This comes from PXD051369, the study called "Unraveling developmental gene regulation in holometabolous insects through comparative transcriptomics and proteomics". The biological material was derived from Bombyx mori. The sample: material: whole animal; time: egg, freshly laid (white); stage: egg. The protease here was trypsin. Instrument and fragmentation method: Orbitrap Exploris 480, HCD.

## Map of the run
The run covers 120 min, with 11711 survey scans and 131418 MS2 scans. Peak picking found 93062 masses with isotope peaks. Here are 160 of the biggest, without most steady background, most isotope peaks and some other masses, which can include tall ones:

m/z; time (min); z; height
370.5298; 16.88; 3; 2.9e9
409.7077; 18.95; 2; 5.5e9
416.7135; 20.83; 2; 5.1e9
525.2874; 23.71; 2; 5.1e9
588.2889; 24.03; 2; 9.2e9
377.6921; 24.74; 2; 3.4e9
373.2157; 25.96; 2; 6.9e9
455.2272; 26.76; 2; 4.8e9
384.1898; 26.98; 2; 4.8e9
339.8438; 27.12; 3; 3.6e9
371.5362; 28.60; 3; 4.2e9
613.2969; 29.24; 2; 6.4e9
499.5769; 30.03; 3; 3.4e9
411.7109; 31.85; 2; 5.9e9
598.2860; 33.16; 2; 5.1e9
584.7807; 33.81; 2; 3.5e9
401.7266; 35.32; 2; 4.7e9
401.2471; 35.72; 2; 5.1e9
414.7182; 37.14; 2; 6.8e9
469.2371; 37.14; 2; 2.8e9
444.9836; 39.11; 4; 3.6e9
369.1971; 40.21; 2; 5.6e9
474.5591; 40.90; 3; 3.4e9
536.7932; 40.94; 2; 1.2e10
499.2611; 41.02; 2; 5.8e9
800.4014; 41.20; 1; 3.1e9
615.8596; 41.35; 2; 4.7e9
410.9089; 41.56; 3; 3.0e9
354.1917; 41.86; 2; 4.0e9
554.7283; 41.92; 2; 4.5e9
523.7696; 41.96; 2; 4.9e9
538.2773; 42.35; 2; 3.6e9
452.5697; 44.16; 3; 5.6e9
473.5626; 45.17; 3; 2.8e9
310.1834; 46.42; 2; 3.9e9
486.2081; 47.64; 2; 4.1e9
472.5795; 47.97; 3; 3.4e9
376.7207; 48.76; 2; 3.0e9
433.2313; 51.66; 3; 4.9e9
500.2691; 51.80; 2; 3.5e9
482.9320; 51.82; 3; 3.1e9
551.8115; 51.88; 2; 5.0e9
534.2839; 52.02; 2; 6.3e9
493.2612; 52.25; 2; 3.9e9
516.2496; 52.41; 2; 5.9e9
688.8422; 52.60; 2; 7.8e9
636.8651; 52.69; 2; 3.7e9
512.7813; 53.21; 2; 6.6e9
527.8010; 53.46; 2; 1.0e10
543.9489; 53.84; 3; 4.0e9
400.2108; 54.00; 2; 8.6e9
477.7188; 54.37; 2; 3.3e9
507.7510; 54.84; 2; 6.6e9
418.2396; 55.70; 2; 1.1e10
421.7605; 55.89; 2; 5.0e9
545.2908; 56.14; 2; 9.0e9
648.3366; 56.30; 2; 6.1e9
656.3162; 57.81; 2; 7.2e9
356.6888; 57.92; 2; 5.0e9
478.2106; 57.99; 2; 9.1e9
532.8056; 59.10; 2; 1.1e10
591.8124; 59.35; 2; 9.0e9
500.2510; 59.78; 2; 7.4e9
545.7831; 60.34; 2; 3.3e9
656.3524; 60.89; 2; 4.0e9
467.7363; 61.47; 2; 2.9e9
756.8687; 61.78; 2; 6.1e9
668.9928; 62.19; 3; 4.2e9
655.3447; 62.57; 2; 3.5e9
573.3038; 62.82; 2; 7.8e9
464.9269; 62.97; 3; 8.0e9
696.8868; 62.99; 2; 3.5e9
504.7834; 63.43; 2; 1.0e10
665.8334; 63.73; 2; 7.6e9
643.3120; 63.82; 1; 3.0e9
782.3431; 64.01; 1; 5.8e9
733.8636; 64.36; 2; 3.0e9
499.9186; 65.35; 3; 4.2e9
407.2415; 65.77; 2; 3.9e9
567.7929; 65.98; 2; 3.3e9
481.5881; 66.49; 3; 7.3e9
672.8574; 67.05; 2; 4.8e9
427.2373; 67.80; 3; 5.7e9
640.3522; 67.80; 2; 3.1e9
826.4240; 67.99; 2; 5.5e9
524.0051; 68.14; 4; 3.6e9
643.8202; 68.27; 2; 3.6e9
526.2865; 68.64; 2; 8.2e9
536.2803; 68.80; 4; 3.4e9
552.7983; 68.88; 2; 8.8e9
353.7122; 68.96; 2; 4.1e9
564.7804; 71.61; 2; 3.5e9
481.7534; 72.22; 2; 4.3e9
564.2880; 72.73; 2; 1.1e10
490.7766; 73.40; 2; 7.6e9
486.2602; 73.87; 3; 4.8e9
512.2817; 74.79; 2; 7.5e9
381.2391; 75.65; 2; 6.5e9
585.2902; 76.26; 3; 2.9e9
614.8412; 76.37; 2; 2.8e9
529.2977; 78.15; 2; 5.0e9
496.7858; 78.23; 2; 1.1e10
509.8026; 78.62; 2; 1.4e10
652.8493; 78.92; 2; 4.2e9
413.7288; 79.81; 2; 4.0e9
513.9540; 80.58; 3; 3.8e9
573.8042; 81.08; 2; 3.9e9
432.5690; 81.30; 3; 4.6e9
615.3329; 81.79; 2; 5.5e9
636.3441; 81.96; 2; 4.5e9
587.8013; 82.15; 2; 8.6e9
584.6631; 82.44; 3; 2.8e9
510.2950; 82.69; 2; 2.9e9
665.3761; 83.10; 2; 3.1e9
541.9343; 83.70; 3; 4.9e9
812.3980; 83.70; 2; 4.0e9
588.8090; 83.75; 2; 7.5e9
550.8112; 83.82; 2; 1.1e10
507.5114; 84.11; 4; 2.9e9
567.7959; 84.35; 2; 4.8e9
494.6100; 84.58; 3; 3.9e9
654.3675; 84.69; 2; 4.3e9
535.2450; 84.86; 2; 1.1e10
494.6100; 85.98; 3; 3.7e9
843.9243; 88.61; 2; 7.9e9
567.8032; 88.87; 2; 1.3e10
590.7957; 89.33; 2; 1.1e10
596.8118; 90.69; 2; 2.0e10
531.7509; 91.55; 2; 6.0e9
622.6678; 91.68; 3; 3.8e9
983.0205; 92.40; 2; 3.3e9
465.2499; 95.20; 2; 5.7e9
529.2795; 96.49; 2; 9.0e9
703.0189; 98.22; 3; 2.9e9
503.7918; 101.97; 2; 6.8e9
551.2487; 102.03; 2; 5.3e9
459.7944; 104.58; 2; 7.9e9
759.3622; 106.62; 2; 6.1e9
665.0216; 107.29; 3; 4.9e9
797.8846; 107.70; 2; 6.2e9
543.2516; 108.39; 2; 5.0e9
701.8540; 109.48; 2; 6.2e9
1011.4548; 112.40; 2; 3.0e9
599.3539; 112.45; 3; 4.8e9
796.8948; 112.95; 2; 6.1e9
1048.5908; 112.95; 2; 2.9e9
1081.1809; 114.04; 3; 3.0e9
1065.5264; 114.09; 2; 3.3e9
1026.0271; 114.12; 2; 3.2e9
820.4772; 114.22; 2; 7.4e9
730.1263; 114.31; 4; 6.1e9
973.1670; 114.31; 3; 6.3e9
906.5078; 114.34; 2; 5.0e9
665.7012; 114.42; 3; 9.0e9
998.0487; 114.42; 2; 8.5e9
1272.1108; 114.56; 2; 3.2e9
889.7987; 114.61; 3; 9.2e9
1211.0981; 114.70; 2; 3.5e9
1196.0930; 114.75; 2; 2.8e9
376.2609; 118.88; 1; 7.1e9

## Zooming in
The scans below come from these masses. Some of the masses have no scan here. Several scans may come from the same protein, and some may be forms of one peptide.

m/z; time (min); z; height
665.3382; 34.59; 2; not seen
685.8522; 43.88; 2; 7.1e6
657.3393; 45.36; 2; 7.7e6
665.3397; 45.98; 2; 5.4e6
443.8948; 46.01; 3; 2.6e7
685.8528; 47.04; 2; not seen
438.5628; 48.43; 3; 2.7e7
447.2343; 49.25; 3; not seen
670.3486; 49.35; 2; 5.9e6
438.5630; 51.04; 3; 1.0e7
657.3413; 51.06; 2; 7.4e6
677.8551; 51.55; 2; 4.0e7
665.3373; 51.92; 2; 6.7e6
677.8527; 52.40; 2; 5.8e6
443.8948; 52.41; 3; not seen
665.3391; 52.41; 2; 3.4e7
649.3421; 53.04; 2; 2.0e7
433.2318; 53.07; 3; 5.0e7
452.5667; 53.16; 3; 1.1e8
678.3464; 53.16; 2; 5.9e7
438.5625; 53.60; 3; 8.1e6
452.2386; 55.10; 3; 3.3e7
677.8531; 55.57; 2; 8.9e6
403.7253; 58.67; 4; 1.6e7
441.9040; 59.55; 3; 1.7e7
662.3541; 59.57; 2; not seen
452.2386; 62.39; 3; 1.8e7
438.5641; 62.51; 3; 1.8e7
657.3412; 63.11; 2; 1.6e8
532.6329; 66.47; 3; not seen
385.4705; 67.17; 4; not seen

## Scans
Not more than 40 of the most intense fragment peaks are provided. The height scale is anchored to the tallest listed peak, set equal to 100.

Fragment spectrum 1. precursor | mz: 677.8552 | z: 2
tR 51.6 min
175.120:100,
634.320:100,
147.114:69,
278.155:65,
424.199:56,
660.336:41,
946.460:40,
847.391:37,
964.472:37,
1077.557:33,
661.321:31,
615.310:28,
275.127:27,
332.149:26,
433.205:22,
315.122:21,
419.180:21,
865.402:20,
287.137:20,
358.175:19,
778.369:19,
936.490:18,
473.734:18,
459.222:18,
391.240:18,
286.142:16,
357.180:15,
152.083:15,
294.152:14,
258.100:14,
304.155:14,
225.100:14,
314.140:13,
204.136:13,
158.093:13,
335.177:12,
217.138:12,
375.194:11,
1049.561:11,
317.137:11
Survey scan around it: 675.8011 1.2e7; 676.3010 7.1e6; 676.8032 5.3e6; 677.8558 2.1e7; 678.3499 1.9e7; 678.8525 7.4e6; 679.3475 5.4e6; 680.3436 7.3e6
Hits:
1. HH(cam)SPVYSVIMK 45%
2. H(cam)HSPVYSVIMK 30%
From: Egg-specific protein (693022, Q17219), if the peptide is right
Matched peaks for the first candidate: y1 (147.11), y2 (278.16), a2 (304.16), b2-H2O (314.14), b2 (332.15), y3 (391.24), b3 (419.18), b7-H2O++ (424.20), b7++ (433.21), b8-H2O++ (473.73), b5 (615.31), b6 (778.37), b7-H2O (847.39), b7 (865.40), b8-H2O (946.46), b8 (964.47), a9 (1049.56), b9 (1077.56)

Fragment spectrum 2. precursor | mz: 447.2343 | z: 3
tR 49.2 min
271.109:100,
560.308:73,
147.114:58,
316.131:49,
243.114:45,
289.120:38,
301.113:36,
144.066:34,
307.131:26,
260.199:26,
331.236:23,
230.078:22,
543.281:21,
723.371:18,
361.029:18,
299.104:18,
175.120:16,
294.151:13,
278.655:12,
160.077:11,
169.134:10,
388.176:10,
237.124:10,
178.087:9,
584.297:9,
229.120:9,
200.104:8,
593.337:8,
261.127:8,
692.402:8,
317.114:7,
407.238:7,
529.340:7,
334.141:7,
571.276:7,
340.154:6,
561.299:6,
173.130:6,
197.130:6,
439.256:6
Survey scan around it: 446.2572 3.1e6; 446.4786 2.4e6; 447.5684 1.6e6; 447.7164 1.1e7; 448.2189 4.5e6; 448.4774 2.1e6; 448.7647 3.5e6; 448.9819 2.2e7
Hits:
1. (+26)-HHSPVYSVIM(ox)K 80%
From: Egg-specific protein (693022, Q17219), if the peptide is right
Matched peaks: y1 (147.11), y2 (294.15), b3 (388.18), y3 (407.24), y5-CH4SO (529.34), b5 (584.30), y5 (593.34), y6-CH4SO (692.40)

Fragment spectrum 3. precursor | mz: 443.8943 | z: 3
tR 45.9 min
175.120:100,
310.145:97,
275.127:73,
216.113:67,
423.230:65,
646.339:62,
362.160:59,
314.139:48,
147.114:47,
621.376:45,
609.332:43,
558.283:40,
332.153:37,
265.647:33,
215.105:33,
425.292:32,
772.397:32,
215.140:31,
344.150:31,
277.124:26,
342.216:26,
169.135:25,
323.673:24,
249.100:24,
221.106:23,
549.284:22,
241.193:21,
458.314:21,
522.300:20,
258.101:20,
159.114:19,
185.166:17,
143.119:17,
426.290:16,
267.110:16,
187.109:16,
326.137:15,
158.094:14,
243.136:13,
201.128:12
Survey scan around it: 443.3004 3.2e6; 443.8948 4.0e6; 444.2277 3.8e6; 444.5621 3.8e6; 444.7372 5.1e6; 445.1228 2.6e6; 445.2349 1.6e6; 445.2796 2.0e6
Hits:
1. HHSPVYSVIM(diox)K 90%
From: Egg-specific protein (693022, Q17219)
Matched peaks: y1 (147.11), b4-H2O++ (221.11), b2 (275.13), y2 (310.15), b3-H2O (344.15), b3 (362.16), y3 (423.23), y4 (522.30), b5 (558.28), y5 (609.33), y6 (772.40)

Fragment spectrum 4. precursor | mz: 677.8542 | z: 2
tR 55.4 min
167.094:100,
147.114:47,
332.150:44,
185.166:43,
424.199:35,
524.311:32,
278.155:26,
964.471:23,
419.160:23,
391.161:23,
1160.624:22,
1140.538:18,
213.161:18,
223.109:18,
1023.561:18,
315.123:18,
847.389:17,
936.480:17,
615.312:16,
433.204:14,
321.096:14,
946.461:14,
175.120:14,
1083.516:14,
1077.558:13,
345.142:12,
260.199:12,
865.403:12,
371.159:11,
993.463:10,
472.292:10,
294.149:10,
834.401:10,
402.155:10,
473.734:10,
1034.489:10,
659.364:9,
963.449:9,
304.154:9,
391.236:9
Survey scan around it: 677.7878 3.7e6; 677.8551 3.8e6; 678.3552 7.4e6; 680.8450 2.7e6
Hits:
1. H(cam)HSPVYSVIMK 80%
2. HH(cam)SPVYSVIMK 5%
From: Egg-specific protein (693022, Q17219)
Matched peaks for the first candidate: y1 (147.11), a1 (167.09), int. VI-CO (185.17), int. VI (213.16), y2 (278.16), a2 (304.15), b2 (332.15), y3 (391.24), b7-H2O++ (424.20), b7++ (433.20), b8-H2O++ (473.73), b7-H2O (847.39), b7 (865.40), a8 (936.48), b8-H2O (946.46), b8 (964.47), y9 (1023.56), b9 (1077.56), y10 (1160.62)

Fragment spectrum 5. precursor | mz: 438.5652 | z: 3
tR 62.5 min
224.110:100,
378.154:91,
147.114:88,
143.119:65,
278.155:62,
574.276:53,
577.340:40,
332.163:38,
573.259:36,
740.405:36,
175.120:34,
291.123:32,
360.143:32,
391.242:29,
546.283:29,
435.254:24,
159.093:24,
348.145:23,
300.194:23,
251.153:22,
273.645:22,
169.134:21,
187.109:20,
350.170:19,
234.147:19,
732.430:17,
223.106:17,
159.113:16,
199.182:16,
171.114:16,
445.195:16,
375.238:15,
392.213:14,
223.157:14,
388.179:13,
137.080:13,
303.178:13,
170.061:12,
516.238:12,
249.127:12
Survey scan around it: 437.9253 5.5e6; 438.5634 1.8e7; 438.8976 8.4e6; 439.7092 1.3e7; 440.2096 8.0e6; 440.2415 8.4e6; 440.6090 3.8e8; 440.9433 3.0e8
Hits:
1. HH(ox)SPVYSVIMK 40%
2. H(ox)HSPVYSVIMK 35%
From: Egg-specific protein (693022, Q17219), if the peptide is right
Matched peaks for the first candidate: y1 (147.11), y2 (278.16), b2 (291.12), int. SVI (300.19), b3-H2O (360.14), b3 (378.15), y3 (391.24), a5 (546.28), b5 (574.28), y5 (577.34), y6 (740.41)

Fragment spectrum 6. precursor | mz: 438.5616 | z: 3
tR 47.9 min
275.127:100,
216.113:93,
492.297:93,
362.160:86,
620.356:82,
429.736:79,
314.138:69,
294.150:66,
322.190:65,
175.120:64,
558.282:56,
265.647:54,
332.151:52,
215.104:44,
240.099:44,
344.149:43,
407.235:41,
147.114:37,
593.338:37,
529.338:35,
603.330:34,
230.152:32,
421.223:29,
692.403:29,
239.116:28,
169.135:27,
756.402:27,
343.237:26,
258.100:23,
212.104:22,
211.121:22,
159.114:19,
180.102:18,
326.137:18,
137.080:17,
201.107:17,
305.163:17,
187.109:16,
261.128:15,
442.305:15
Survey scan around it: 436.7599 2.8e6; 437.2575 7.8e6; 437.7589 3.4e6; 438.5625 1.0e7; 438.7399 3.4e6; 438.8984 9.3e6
Compared with scan 3, this peptide measures about 16.00 Da lighter. The peaks in common include scan 3's b2, b3, b5 and y1. Moved by the same mass: that scan's y2 to 294.15, y3 to 407.24, y5 to 593.34, y6 to 756.40.
Hits:
1. HHSPVYSVIM(ox)K 99%
From: Egg-specific protein (693022, Q17219)
Matched peaks: y1 (147.11), y2-CH4SO (230.15), b2 (275.13), y2 (294.15), y3-CH4SO (343.24), b3-H2O (344.15), b3 (362.16), y3 (407.24), int. HSPV (421.22), y4-CH4SO (442.31), y5-CH4SO (529.34), b5 (558.28), y5 (593.34), y6-CH4SO (692.40), y6 (756.40)

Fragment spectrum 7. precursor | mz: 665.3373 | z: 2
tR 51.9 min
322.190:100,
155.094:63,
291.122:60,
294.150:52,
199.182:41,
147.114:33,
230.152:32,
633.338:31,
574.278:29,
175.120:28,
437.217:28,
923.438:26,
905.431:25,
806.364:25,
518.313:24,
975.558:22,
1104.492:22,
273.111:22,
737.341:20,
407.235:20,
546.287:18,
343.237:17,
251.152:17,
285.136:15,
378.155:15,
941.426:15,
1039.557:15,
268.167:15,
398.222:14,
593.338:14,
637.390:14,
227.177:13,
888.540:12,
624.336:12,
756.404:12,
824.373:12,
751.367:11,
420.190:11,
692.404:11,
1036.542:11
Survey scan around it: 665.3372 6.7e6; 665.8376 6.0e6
Hits:
1. HH(ox)SPVYSVIM(ox)K 45%
2. H(ox)HSPVYSVIM(ox)K 30%
From: Egg-specific protein (693022, Q17219), if the peptide is right
Matched peaks for the first candidate: y1 (147.11), y2-CH4SO (230.15), b2-H2O (273.11), b2 (291.12), y2 (294.15), y3-CH4SO (343.24), b3 (378.16), y3 (407.24), int. H(ox)SPV (437.22), b5 (574.28), y5 (593.34), p-CH4SO++ (633.34), y6-CH4SO (692.40), b6 (737.34), y6 (756.40), b7-H2O (806.36), b7 (824.37), b8-H2O (905.43), b8 (923.44), y9-CH4SO (975.56), y9 (1039.56)

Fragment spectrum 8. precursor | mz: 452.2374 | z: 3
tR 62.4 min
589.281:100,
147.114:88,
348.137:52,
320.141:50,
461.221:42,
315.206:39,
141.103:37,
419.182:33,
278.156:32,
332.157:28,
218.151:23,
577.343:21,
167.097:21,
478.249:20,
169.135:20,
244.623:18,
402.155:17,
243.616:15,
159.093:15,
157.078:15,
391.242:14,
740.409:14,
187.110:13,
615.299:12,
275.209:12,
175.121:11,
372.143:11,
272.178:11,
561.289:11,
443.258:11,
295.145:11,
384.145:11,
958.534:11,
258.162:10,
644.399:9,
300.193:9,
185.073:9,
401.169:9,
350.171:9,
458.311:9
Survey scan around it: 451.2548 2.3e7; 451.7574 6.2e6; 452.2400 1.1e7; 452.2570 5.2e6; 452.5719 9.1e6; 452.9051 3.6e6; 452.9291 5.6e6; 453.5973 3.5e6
Hits:
1. HH(cam)SPVYSVIMK 30%
2. H(cam)HSPVYSVIMK 25%
3. (cam)-HHSPVYSVIMK 20%
From: Egg-specific protein (693022, Q17219), if the peptide is right
Matched peaks for the first candidate: y1 (147.11), y2 (278.16), int. SVI (300.19), y3 (391.24), b3-H2O (401.17), b3 (419.18), y5 (577.34), b5 (615.30), y6 (740.41)

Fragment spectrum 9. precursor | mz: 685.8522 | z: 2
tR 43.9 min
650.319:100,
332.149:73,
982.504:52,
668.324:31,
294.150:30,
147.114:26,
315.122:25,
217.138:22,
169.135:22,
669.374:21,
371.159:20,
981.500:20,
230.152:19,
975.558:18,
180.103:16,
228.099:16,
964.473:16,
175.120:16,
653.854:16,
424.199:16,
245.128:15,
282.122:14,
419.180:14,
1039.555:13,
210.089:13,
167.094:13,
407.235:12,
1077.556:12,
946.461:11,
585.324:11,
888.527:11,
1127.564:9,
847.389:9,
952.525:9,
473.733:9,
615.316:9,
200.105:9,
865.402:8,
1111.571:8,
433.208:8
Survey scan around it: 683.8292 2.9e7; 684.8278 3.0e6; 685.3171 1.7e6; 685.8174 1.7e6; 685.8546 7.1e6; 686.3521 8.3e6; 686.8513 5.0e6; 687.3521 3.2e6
Hits:
1. HH(cam)SPVYSVIM(ox)K 45%
2. H(cam)HSPVYSVIM(ox)K 30%
From: Egg-specific protein (693022, Q17219), if the peptide is right
Matched peaks for the first candidate: y1 (147.11), y2-CH4SO (230.15), y2 (294.15), b2 (332.15), y3 (407.24), b3 (419.18), b7-H2O++ (424.20), b7++ (433.21), b8-H2O++ (473.73), p-CH4SO++ (653.85), b7-H2O (847.39), b7 (865.40), y8-CH4SO (888.53), b8-H2O (946.46), y8 (952.53), b8 (964.47), y9-CH4SO (975.56), y9 (1039.56), b9 (1077.56)

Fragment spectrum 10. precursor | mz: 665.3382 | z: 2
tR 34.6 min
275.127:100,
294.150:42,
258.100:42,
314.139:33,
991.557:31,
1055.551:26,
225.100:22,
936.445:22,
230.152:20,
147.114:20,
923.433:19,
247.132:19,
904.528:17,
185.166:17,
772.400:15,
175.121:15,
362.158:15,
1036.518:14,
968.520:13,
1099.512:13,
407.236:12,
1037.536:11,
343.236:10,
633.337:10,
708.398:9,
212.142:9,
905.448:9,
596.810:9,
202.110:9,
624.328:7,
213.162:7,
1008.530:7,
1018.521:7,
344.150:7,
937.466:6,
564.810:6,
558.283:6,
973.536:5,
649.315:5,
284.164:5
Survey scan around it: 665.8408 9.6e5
Hits: unassigned

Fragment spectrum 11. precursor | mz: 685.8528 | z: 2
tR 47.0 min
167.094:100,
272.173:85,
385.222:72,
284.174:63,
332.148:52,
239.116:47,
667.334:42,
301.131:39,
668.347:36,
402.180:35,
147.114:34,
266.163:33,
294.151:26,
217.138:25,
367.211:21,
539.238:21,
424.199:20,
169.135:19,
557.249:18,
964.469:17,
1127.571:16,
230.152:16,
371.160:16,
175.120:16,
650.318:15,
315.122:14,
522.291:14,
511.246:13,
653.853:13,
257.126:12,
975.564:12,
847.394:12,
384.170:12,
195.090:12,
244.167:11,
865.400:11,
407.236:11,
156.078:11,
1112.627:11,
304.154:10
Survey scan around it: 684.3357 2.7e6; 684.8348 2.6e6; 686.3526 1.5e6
Compared with scan 6, this peptide measures about 57.03 Da heavier. The peaks in common include that scan's y1, y2 and y3. Shifted by that mass: that scan's b2 to 332.15.
Hits:
1. H(cam)HSPVYSVIM(ox)K 65%
2. HH(cam)SPVYSVIM(ox)K 20%
From: Egg-specific protein (693022, Q17219)
Matched peaks for the first candidate: y1 (147.11), a1 (167.09), y2-CH4SO (230.15), y2 (294.15), a2 (304.15), b2 (332.15), y3 (407.24), b7-H2O++ (424.20), p-CH4SO++ (653.85), b7-H2O (847.39), b7 (865.40), b8 (964.47), y9-CH4SO (975.56)

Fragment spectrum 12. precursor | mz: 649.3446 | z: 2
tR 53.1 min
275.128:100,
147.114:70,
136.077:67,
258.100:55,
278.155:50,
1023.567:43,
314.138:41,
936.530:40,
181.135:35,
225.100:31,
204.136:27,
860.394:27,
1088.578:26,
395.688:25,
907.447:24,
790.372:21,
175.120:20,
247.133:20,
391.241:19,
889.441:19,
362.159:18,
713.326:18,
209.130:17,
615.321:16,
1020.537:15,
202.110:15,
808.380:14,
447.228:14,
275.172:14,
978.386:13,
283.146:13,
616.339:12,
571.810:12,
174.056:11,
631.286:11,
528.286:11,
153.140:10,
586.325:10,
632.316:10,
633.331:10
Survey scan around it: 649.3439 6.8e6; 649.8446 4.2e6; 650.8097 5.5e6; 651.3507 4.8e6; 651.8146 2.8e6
Compared with scan 6, this peptide measures about 15.99 Da lighter. The peaks in common include scan 6's b2, b3 and y1. Shifted by that mass: scan 6's y2 to 278.16, y3 to 391.24.
Hits:
1. HHSPVYSVIMK 99%
From: Egg-specific protein (693022, Q17219)
Matched peaks: immonium Y (136.08), y1 (147.11), int. HS (225.10), a2 (247.13), b2 (275.13), y2 (278.16), b3 (362.16), y3 (391.24), b7-H2O++ (395.69), int. SPVY (447.23), y10-H2O++ (571.81), b7-H2O (790.37), b7 (808.38), b8-H2O (889.44), b8 (907.45), y8 (936.53), b9 (1020.54), y9 (1023.57)

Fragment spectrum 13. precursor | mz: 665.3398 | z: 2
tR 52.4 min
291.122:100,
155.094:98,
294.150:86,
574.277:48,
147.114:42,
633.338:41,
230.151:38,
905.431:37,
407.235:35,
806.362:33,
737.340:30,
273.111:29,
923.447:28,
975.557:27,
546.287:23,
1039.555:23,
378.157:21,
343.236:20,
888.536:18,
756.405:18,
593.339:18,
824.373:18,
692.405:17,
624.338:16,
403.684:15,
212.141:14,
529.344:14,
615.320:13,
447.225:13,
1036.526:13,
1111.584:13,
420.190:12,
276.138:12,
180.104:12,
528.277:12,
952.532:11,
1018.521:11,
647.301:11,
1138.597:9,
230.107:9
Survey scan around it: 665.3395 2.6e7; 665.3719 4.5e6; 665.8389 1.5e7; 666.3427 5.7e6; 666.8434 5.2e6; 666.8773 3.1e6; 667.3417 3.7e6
Hits:
1. HH(ox)SPVYSVIM(ox)K 45%
2. H(ox)HSPVYSVIM(ox)K 30%
From: Egg-specific protein (693022, Q17219), if the peptide is right
Matched peaks for the first candidate: y1 (147.11), y2-CH4SO (230.15), b2-H2O (273.11), y2-H2O (276.14), b2 (291.12), y2 (294.15), y3-CH4SO (343.24), b3 (378.16), b7-H2O++ (403.68), y3 (407.24), int. SPVY (447.23), b5 (574.28), y5 (593.34), p-CH4SO++ (633.34), y6-CH4SO (692.41), b6 (737.34), y6 (756.41), b7-H2O (806.36), b7 (824.37), b8-H2O (905.43), b8 (923.45), y8 (952.53), y9-CH4SO (975.56), b9-H2O (1018.52), b9 (1036.53), y9 (1039.56)

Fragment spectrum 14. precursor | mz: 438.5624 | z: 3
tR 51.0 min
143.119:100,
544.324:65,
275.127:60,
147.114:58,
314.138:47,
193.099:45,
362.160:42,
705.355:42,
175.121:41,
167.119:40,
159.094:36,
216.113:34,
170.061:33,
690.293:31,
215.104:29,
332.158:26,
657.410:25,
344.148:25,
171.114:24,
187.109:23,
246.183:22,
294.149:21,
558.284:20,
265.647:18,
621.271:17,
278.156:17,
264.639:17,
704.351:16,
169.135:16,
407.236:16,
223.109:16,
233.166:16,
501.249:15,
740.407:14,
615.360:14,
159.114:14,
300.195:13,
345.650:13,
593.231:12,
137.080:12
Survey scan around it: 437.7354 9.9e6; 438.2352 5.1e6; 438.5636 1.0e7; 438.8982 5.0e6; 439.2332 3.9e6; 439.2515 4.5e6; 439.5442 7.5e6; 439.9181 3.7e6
Same precursor as scan 6, but 3 min later. Shared peaks include scan 6's b2, b3, b5, y1, y2 and y3.
Hits:
1. HHSPVYSVIM(ox)K 99%
From: Egg-specific protein (693022, Q17219)
Matched peaks: y1 (147.11), b2 (275.13), y2 (294.15), int. SVI (300.20), b3-H2O (344.15), b3 (362.16), y3 (407.24), b5 (558.28)

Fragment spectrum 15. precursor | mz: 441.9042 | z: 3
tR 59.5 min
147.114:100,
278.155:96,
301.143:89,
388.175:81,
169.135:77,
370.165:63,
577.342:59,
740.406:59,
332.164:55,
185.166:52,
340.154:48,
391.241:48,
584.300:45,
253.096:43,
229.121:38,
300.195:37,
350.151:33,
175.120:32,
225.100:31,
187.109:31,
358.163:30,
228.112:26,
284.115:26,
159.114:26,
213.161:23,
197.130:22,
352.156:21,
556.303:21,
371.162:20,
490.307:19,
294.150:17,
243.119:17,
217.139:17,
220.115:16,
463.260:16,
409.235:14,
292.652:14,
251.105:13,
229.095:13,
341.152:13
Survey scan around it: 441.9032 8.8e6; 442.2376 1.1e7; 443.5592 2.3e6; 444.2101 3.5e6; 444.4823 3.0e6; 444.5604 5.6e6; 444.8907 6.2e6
Compared with scan 12, this peptide measures about 26.02 Da heavier. Recurring here: that scan's y1, y2 and y3. Shifted by that mass: scan 12's b2 to 301.14, b3 to 388.18.
Hits:
1. (+26)-HHSPVYSVIMK 85%
From: Egg-specific protein (693022, Q17219)
Matched peaks: y1 (147.11), int. SV-CO (159.11), int. PV-CO (169.14), int. VI-CO (185.17), int. SV (187.11), int. PV (197.13), int. VI (213.16), int. HS (225.10), b4++ (243.12), int. YS (251.11), y2 (278.16), b5++ (292.65), int. SVI (300.20), b2 (301.14), b3-H2O (370.17), b3 (388.18), y3 (391.24), int. YSVI (463.26), y4 (490.31), a5 (556.30), y5 (577.34), b5 (584.30), y6 (740.41)

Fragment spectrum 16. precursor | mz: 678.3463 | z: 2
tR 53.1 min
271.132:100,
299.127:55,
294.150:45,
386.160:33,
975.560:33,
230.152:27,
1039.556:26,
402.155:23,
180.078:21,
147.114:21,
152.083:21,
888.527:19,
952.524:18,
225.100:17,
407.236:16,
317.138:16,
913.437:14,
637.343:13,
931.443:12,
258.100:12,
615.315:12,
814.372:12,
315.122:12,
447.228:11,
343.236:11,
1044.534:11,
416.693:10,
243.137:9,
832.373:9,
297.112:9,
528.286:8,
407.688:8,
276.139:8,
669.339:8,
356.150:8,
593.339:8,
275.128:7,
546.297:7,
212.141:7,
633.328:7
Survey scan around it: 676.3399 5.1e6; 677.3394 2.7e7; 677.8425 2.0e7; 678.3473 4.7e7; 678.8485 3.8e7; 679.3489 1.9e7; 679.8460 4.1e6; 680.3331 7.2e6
Against scan 14, the neutral mass is about 42.01 Da heavier. The peaks in common include scan 14's y1, y2 and y3. Shifted by that mass: that scan's b2 to 317.14.
Hits:
1. (ac)-HHSPVYSVIM(ox)K 90%
From: Egg-specific protein (693022, Q17219)
Matched peaks: y1 (147.11), a1 (152.08), b1 (180.08), int. HS (225.10), y2-CH4SO (230.15), y2-H2O (276.14), y2 (294.15), b2-H2O (299.13), b2 (317.14), y3-CH4SO (343.24), b3-H2O (386.16), y3 (407.24), b7-H2O++ (416.69), int. SPVY (447.23), int. PVYSV (546.30), y5 (593.34), p-H2O++ (669.34), b7-H2O (832.37), y8-CH4SO (888.53), b8-H2O (931.44), y8 (952.52), y9-CH4SO (975.56), y9 (1039.56), b9-H2O (1044.53)

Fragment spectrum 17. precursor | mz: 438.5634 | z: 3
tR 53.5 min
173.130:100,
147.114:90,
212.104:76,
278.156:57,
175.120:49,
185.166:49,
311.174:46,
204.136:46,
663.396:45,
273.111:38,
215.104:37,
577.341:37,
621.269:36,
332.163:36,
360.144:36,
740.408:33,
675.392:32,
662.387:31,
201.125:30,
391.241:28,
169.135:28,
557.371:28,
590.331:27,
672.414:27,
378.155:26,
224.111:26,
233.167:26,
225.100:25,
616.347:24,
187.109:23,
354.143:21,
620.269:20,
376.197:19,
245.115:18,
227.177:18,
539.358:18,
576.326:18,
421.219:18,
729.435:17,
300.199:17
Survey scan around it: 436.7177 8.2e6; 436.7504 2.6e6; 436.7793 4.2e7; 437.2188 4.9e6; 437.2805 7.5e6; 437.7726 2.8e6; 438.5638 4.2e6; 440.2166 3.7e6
Hits:
1. HH(ox)SPVYSVIMK 40%
2. H(ox)HSPVYSVIMK 35%
From: Egg-specific protein (693022, Q17219), if the peptide is right
Matched peaks for the first candidate: y1 (147.11), b2-H2O (273.11), y2 (278.16), b3-H2O (360.14), b3 (378.16), y3 (391.24), y5 (577.34), y6 (740.41)

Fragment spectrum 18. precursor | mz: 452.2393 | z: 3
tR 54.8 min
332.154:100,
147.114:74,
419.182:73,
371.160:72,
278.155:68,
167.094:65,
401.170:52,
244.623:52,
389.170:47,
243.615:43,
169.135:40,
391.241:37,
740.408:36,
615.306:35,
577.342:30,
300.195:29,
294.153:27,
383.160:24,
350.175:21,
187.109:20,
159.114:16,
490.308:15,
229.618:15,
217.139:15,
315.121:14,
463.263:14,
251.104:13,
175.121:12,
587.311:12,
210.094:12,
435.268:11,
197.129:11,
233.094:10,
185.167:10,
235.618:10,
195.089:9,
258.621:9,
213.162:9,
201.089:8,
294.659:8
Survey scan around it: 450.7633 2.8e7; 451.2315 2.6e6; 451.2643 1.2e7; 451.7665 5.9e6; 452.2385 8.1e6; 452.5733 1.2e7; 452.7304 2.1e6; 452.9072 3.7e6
Hits:
1. (cam)-HHSPVYSVIMK 40%
2. H(cam)HSPVYSVIMK 30%
3. HH(cam)SPVYSVIMK 15%
From: Egg-specific protein (693022, Q17219)
Matched peaks for the first candidate: y1 (147.11), int. SV-CO (159.11), a1 (167.09), int. PV-CO (169.14), int. VI-CO (185.17), int. SV (187.11), b1 (195.09), int. PV (197.13), b3-H2O++ (201.09), b3++ (210.09), int. VI (213.16), int. YS-H2O (233.09), int. YS (251.10), b4++ (258.62), y2 (278.16), int. SVI (300.20), int. VYS (350.18), y3 (391.24), b3-H2O (401.17), b3 (419.18), y4 (490.31), y5 (577.34), a5 (587.31), b5 (615.31), y6 (740.41)

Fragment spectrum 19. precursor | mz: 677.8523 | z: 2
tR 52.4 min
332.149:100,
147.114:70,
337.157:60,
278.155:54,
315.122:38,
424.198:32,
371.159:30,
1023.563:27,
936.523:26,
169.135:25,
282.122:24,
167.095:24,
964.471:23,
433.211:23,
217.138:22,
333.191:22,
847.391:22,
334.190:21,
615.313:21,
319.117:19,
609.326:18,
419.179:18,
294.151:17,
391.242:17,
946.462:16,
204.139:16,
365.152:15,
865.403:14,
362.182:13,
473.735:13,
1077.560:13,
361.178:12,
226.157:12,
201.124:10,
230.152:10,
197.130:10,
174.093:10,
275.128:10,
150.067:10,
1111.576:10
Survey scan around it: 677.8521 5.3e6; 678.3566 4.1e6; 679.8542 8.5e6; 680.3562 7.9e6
Relative to scan 12, this peptide measures about 57.02 Da heavier. Recurring here: that scan's y1, y2, y3, y8 and y9. Moved by the same mass: that scan's b2 to 332.15, b3 to 419.18, b7 to 865.40, b8 to 964.47, b9 to 1077.56.
Hits:
1. HH(cam)SPVYSVIMK 70%
2. H(cam)HSPVYSVIMK 5%
From: Egg-specific protein (693022, Q17219), if the peptide is right
Matched peaks for the first candidate: y1 (147.11), int. PV-CO (169.14), int. PV (197.13), y2 (278.16), int. H(cam)S (282.12), b2 (332.15), y3 (391.24), b3 (419.18), b7-H2O++ (424.20), b8-H2O++ (473.74), y10++ (609.33), b7-H2O (847.39), b7 (865.40), y8 (936.52), b8-H2O (946.46), b8 (964.47), y9 (1023.56), b9 (1077.56)

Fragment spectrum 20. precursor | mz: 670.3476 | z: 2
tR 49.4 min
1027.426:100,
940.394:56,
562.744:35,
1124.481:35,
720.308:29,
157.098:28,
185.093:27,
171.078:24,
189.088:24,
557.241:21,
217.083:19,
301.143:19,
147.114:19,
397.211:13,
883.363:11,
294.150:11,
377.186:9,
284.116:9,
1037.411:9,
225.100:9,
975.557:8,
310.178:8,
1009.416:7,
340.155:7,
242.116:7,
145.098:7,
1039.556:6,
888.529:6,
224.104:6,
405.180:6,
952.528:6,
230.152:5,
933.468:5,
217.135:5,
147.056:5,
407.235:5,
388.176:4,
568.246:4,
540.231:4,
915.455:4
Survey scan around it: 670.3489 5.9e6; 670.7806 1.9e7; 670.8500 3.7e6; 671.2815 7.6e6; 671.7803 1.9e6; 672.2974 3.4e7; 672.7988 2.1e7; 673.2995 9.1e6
Hits:
1. (+26)-HHSPVYSVIM(ox)K 35%
From: Egg-specific protein (693022, Q17219), if the peptide is right
Matched peaks: y1 (147.11), y2-CH4SO (230.15), y2 (294.15), b2 (301.14), b3 (388.18), y3 (407.24), y8-CH4SO (888.53), b8-H2O (915.46), b8 (933.47), y8 (952.53), y9-CH4SO (975.56), y9 (1039.56)

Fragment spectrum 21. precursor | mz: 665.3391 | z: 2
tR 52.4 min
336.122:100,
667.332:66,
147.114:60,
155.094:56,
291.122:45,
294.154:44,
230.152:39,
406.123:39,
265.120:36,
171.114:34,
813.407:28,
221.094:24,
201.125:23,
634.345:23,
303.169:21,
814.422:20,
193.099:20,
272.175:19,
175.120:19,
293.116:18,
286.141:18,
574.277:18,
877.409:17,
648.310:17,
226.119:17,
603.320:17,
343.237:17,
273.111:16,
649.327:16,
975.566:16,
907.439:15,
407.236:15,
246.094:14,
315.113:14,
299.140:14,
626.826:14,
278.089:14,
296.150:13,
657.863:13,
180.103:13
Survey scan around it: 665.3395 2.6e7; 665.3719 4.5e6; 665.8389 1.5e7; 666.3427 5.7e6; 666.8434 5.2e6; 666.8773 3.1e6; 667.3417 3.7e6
Hits: unassigned

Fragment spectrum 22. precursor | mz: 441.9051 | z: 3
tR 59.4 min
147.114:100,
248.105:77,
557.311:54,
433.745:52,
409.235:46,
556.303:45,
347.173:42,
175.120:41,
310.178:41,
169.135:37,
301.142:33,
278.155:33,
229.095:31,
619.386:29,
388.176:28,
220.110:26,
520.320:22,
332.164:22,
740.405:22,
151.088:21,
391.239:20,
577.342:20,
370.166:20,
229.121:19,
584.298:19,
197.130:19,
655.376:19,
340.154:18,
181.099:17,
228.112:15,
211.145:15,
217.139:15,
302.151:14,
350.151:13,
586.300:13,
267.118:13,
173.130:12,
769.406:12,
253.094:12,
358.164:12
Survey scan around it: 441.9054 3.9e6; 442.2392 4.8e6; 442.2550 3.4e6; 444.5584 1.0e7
Same precursor as scan 15 and at about the same time. The peaks in common include that scan's b2, b3, b5, y1, y2, y3, y5 and y6.
Hits:
1. (+26)-HHSPVYSVIMK 70%
From: Egg-specific protein (693022, Q17219), if the peptide is right
Matched peaks: y1 (147.11), y2 (278.16), b2 (301.14), b3-H2O (370.17), b3 (388.18), y3 (391.24), a5 (556.30), y5 (577.34), b5 (584.30), y6 (740.41)

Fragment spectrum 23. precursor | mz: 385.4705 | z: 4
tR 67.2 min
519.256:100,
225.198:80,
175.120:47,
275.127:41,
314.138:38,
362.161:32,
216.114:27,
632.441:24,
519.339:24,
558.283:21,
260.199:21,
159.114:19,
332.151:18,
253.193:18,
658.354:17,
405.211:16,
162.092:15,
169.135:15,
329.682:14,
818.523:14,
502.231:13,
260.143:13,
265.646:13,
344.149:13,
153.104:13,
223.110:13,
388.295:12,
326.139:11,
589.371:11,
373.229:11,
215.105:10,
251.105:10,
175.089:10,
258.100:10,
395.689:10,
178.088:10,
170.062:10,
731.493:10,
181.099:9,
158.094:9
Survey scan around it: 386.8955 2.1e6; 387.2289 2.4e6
Relative to scan 12, this peptide measures about 241.18 Da heavier. Recurring here: that scan's b2 and b3. Shifted by that mass: scan 12's y1 to 388.30 (y3 here), y2 to 519.34 (y4 here).
Hits:
1. HHSPVYSVIMKLK 99%
From: Egg-specific protein (693022, Q17219)
Matched peaks: y2 (260.20), b2 (275.13), b3-H2O (344.15), b3 (362.16), int. IMK (373.23), y3 (388.30), b7-H2O++ (395.69), y4 (519.34), b5 (558.28), y6 (731.49), y7 (818.52)

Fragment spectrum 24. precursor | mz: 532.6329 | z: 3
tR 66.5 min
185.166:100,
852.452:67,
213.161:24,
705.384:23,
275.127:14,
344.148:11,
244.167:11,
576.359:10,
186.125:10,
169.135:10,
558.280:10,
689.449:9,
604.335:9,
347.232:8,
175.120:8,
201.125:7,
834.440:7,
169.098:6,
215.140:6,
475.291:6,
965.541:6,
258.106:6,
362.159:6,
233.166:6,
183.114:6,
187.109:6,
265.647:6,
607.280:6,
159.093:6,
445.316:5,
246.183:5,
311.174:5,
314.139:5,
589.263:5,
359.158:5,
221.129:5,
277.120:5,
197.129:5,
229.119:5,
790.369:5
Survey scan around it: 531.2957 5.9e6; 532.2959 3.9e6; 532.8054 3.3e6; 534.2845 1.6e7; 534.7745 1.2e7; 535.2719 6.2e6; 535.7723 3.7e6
Hits:
1. HHSPVYSVIMK(cam)LK 50%
2. HHSPVYSVIMKLK(cam) 25%
From: Egg-specific protein (693022, Q17219), if the peptide is right
Matched peaks for the first candidate: b2 (275.13), b3-H2O (344.15), b3 (362.16), y3 (445.32), b5 (558.28), y4 (576.36), y5 (689.45), b7-H2O (790.37)

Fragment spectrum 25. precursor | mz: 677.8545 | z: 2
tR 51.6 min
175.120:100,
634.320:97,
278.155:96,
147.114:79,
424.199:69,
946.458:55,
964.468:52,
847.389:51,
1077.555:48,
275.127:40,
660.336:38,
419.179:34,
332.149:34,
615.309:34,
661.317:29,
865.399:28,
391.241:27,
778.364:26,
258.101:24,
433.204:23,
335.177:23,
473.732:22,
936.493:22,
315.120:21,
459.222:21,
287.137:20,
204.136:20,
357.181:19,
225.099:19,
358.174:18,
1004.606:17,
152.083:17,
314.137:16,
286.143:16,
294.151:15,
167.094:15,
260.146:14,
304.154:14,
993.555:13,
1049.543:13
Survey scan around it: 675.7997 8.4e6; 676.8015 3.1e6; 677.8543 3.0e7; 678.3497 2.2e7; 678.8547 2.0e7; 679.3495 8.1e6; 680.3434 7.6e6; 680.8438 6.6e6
Hits:
1. HH(cam)SPVYSVIMK 40%
2. H(cam)HSPVYSVIMK 25%
From: Egg-specific protein (693022, Q17219), if the peptide is right
Matched peaks for the first candidate: y1 (147.11), y2-H2O (260.15), y2 (278.16), a2 (304.15), b2-H2O (314.14), b2 (332.15), y3 (391.24), b3 (419.18), b7-H2O++ (424.20), b7++ (433.20), b8-H2O++ (473.73), b5 (615.31), b6 (778.36), b7-H2O (847.39), b7 (865.40), b8-H2O (946.46), b8 (964.47), b9 (1077.56)

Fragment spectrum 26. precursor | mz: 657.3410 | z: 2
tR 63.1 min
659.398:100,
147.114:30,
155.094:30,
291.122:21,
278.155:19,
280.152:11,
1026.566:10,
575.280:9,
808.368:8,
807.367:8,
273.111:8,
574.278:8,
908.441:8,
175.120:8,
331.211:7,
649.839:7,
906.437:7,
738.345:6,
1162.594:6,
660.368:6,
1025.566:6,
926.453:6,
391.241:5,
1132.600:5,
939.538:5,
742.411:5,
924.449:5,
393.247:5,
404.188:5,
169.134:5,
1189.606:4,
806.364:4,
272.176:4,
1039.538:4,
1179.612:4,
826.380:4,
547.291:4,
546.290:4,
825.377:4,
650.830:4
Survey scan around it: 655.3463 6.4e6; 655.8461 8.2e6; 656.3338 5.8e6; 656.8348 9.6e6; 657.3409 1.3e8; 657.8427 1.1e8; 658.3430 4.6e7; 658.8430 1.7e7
Hits:
1. HH(ox)SPVYSVIMK 45%
2. H(ox)HSPVYSVIMK 30%
From: Egg-specific protein (693022, Q17219), if the peptide is right
Matched peaks for the first candidate: y1 (147.11), b2-H2O (273.11), y2 (278.16), b2 (291.12), y3 (391.24), b5 (574.28), b10-H2O++ (575.28), b7-H2O (806.36)

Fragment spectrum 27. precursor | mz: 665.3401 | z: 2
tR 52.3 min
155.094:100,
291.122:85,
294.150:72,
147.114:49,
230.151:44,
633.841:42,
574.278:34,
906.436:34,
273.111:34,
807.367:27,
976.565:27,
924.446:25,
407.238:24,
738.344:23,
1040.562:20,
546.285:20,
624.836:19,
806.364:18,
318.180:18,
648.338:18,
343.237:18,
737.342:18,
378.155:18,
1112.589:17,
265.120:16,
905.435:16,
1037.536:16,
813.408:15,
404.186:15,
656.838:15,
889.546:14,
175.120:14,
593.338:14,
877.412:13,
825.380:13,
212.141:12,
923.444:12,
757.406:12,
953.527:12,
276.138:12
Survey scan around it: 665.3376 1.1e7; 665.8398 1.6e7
Hits:
1. HH(ox)SPVYSVIM(ox)K 45%
2. H(ox)HSPVYSVIM(ox)K 30%
From: Egg-specific protein (693022, Q17219), if the peptide is right
Matched peaks for the first candidate: y1 (147.11), y2-CH4SO (230.15), b2-H2O (273.11), y2-H2O (276.14), b2 (291.12), y2 (294.15), y3-CH4SO (343.24), b3 (378.16), y3 (407.24), a5 (546.29), b5 (574.28), y5 (593.34), b6 (737.34), b7-H2O (806.36), b8-H2O (905.44), b8 (923.44)

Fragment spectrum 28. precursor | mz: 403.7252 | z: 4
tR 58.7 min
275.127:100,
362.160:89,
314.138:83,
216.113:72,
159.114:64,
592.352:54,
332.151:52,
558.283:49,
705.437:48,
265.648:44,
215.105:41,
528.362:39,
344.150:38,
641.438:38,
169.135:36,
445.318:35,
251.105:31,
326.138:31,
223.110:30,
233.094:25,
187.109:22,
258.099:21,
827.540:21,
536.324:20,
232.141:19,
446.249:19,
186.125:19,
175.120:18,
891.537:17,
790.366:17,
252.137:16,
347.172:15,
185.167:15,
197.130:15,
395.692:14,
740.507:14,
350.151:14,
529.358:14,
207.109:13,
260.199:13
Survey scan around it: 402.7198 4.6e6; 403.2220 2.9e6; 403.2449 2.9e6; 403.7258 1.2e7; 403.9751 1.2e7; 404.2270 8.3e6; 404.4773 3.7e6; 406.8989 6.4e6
Against scan 23, this peptide measures about 73.02 Da heavier. Recurring here: that scan's b2, b3, b5 and y2. Moved by the same mass: scan 23's y4 to 592.35, y7 to 891.54.
Hits:
1. HHSPVYSVIM(ox)K(cam)LK 55%
2. HHSPVYSVIM(ox)KLK(cam) 15%
From: Egg-specific protein (693022, Q17219), if the peptide is right
Matched peaks for the first candidate: y2 (260.20), b2 (275.13), b3-H2O (344.15), b3 (362.16), b7-H2O++ (395.69), y3 (445.32), int. IM(ox)K(cam) (446.25), b5 (558.28), y4 (592.35), y5-CH4SO (641.44), y5 (705.44), y6-CH4SO (740.51), b7-H2O (790.37), y7-CH4SO (827.54), y7 (891.54)

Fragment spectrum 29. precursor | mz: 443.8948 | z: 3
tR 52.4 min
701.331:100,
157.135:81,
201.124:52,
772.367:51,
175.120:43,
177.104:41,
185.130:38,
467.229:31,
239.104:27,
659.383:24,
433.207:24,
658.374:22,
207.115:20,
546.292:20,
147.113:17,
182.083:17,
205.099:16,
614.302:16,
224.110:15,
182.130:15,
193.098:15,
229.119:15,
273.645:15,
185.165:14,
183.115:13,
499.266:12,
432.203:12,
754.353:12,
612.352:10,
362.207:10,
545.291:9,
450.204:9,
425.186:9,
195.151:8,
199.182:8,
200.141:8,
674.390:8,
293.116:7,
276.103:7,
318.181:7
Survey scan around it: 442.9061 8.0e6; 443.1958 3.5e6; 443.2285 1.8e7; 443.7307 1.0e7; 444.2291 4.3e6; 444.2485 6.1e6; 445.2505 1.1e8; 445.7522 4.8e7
Hits: unassigned

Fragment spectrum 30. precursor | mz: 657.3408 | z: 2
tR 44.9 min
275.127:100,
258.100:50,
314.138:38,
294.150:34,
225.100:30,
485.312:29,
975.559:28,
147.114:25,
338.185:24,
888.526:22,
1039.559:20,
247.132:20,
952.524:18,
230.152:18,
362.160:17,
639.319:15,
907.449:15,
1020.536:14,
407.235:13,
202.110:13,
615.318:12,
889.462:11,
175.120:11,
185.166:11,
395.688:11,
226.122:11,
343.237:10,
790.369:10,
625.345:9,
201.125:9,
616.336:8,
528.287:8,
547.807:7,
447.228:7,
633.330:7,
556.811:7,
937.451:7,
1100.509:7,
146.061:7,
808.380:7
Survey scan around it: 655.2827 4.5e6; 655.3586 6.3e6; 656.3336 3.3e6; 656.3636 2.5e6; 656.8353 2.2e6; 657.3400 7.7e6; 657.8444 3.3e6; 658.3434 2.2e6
Same neutral mass as scan 14, in a different charge state, but 6 min earlier. Recurring here: that scan's b2, b3, y1, y2 and y3.
Hits:
1. HHSPVYSVIM(ox)K 99%
From: Egg-specific protein (693022, Q17219)
Matched peaks: y1 (147.11), int. HS (225.10), y2-CH4SO (230.15), a2 (247.13), b2 (275.13), y2 (294.15), y3-CH4SO (343.24), b3 (362.16), b7-H2O++ (395.69), y3 (407.24), int. SPVY (447.23), p-CH4SO++ (625.35), b7-H2O (790.37), b7 (808.38), y8-CH4SO (888.53), b8 (907.45), y8 (952.52), y9-CH4SO (975.56), b9 (1020.54), y9 (1039.56)

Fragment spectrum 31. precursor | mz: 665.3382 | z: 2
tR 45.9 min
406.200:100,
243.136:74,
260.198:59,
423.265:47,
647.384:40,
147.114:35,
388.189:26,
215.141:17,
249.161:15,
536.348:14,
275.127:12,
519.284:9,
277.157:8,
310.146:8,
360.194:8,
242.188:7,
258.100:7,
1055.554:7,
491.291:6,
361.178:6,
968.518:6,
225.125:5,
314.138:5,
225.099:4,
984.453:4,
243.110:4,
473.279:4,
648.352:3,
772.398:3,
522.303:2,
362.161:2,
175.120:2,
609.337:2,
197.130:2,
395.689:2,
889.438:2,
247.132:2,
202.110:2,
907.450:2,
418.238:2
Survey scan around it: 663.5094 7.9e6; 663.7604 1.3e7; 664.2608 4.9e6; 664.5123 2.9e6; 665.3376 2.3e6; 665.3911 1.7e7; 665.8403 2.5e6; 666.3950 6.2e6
The same neutral mass as scan 3, at another charge and at about the same time. The peaks in common include that scan's b2, b3, y1, y2, y4, y5 and y6.
Hits:
1. HHSPVYSVIM(diox)K 80%
From: Egg-specific protein (693022, Q17219), if the peptide is right
Matched peaks: y1 (147.11), a2 (247.13), b2 (275.13), y2 (310.15), int. PVY (360.19), b6++ (361.18), b3 (362.16), b7-H2O++ (395.69), y3-NH3 (406.20), y4 (522.30), y5 (609.34), y6 (772.40), b8-H2O (889.44), b8 (907.45), y8 (968.52), y9 (1055.55)

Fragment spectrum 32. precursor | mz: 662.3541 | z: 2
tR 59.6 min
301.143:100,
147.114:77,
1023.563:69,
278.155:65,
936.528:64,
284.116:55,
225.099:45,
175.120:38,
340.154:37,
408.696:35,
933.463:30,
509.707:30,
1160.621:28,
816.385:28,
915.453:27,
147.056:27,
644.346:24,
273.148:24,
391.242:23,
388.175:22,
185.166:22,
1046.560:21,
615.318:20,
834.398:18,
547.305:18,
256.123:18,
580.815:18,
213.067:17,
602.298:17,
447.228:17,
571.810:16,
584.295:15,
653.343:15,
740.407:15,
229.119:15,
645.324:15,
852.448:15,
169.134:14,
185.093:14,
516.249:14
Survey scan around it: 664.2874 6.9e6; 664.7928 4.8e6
The same neutral mass as scan 15, at another charge and at about the same time. Recurring here: scan 15's b2, b3, b5, y1, y2, y3 and y6.
Hits:
1. (+26)-HHSPVYSVIMK 55%
From: Egg-specific protein (693022, Q17219), if the peptide is right
Matched peaks: y1 (147.11), int. SP (185.09), int. HS (225.10), a2 (273.15), y2 (278.16), b2 (301.14), b3 (388.18), y3 (391.24), b7-H2O++ (408.70), int. SPVY (447.23), y10-H2O++ (571.81), y10++ (580.82), b5 (584.30), p-H2O++ (653.34), y6 (740.41), b7-H2O (816.39), b7 (834.40), b8-H2O (915.45), b8 (933.46), y8 (936.53), y9 (1023.56), y10 (1160.62)

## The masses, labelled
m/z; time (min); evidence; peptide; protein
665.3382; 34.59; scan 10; unlabelled; -
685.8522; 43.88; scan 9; HH(cam)SPVYSVIM(ox)K (only a guess); Egg-specific protein (Q17219), if the peptide is right
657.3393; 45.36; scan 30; HHSPVYSVIM(ox)K; Egg-specific protein (Q17219)
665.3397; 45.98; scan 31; HHSPVYSVIM(diox)K (uncertain); Egg-specific protein (Q17219), if the peptide is right
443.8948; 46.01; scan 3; HHSPVYSVIM(diox)K; Egg-specific protein (Q17219)
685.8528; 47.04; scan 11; H(cam)HSPVYSVIM(ox)K (site uncertain); Egg-specific protein (Q17219)
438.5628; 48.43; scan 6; HHSPVYSVIM(ox)K; Egg-specific protein (Q17219)
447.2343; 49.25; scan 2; (+26)-HHSPVYSVIM(ox)K (uncertain); Egg-specific protein (Q17219), if the peptide is right
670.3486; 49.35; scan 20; (+26)-HHSPVYSVIM(ox)K (only a guess); Egg-specific protein (Q17219), if the peptide is right
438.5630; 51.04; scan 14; HHSPVYSVIM(ox)K; Egg-specific protein (Q17219)
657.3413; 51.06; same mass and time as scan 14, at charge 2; HHSPVYSVIM(ox)K; Egg-specific protein (Q17219)
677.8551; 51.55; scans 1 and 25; HH(cam)SPVYSVIMK (only a guess); Egg-specific protein (Q17219), if the peptide is right
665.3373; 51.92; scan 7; HH(ox)SPVYSVIM(ox)K (only a guess); Egg-specific protein (Q17219), if the peptide is right
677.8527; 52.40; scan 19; HH(cam)SPVYSVIMK (uncertain); Egg-specific protein (Q17219), if the peptide is right
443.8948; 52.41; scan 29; unlabelled; -
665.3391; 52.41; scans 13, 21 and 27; HH(ox)SPVYSVIM(ox)K (only a guess); Egg-specific protein (Q17219), if the peptide is right
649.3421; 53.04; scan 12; HHSPVYSVIMK; Egg-specific protein (Q17219)
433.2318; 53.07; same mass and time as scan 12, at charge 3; HHSPVYSVIMK; Egg-specific protein (Q17219)
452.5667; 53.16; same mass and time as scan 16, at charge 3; (ac)-HHSPVYSVIM(ox)K; Egg-specific protein (Q17219)
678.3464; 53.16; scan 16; (ac)-HHSPVYSVIM(ox)K; Egg-specific protein (Q17219)
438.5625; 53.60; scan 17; HH(ox)SPVYSVIMK (only a guess); Egg-specific protein (Q17219), if the peptide is right
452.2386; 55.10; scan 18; (cam)-HHSPVYSVIMK (site uncertain); Egg-specific protein (Q17219)
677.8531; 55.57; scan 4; H(cam)HSPVYSVIMK (site uncertain); Egg-specific protein (Q17219)
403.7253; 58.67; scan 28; HHSPVYSVIM(ox)K(cam)LK (uncertain); Egg-specific protein (Q17219), if the peptide is right
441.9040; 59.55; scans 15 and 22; (+26)-HHSPVYSVIMK; Egg-specific protein (Q17219)
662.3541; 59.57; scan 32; (+26)-HHSPVYSVIMK (uncertain); Egg-specific protein (Q17219), if the peptide is right
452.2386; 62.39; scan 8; HH(cam)SPVYSVIMK (only a guess); Egg-specific protein (Q17219), if the peptide is right
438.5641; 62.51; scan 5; HH(ox)SPVYSVIMK (only a guess); Egg-specific protein (Q17219), if the peptide is right
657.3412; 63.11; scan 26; HH(ox)SPVYSVIMK (only a guess); Egg-specific protein (Q17219), if the peptide is right
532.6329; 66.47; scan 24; HHSPVYSVIMK(cam)LK (only a guess); Egg-specific protein (Q17219), if the peptide is right
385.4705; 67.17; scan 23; HHSPVYSVIMKLK; Egg-specific protein (Q17219)

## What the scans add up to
- Scans 3, 4, 6, 11, 12, 14, 15, 16, 18, 23 and 30: 2 peptides of Egg-specific protein (693022, Q17219). These scans cover residues 106-118 of its 559 residues. Scans 1, 2, 5, 7, 8, 9, 13, 17, 19, 20, 22, 24, 25, 26, 27, 28, 31 and 32 may belong here too.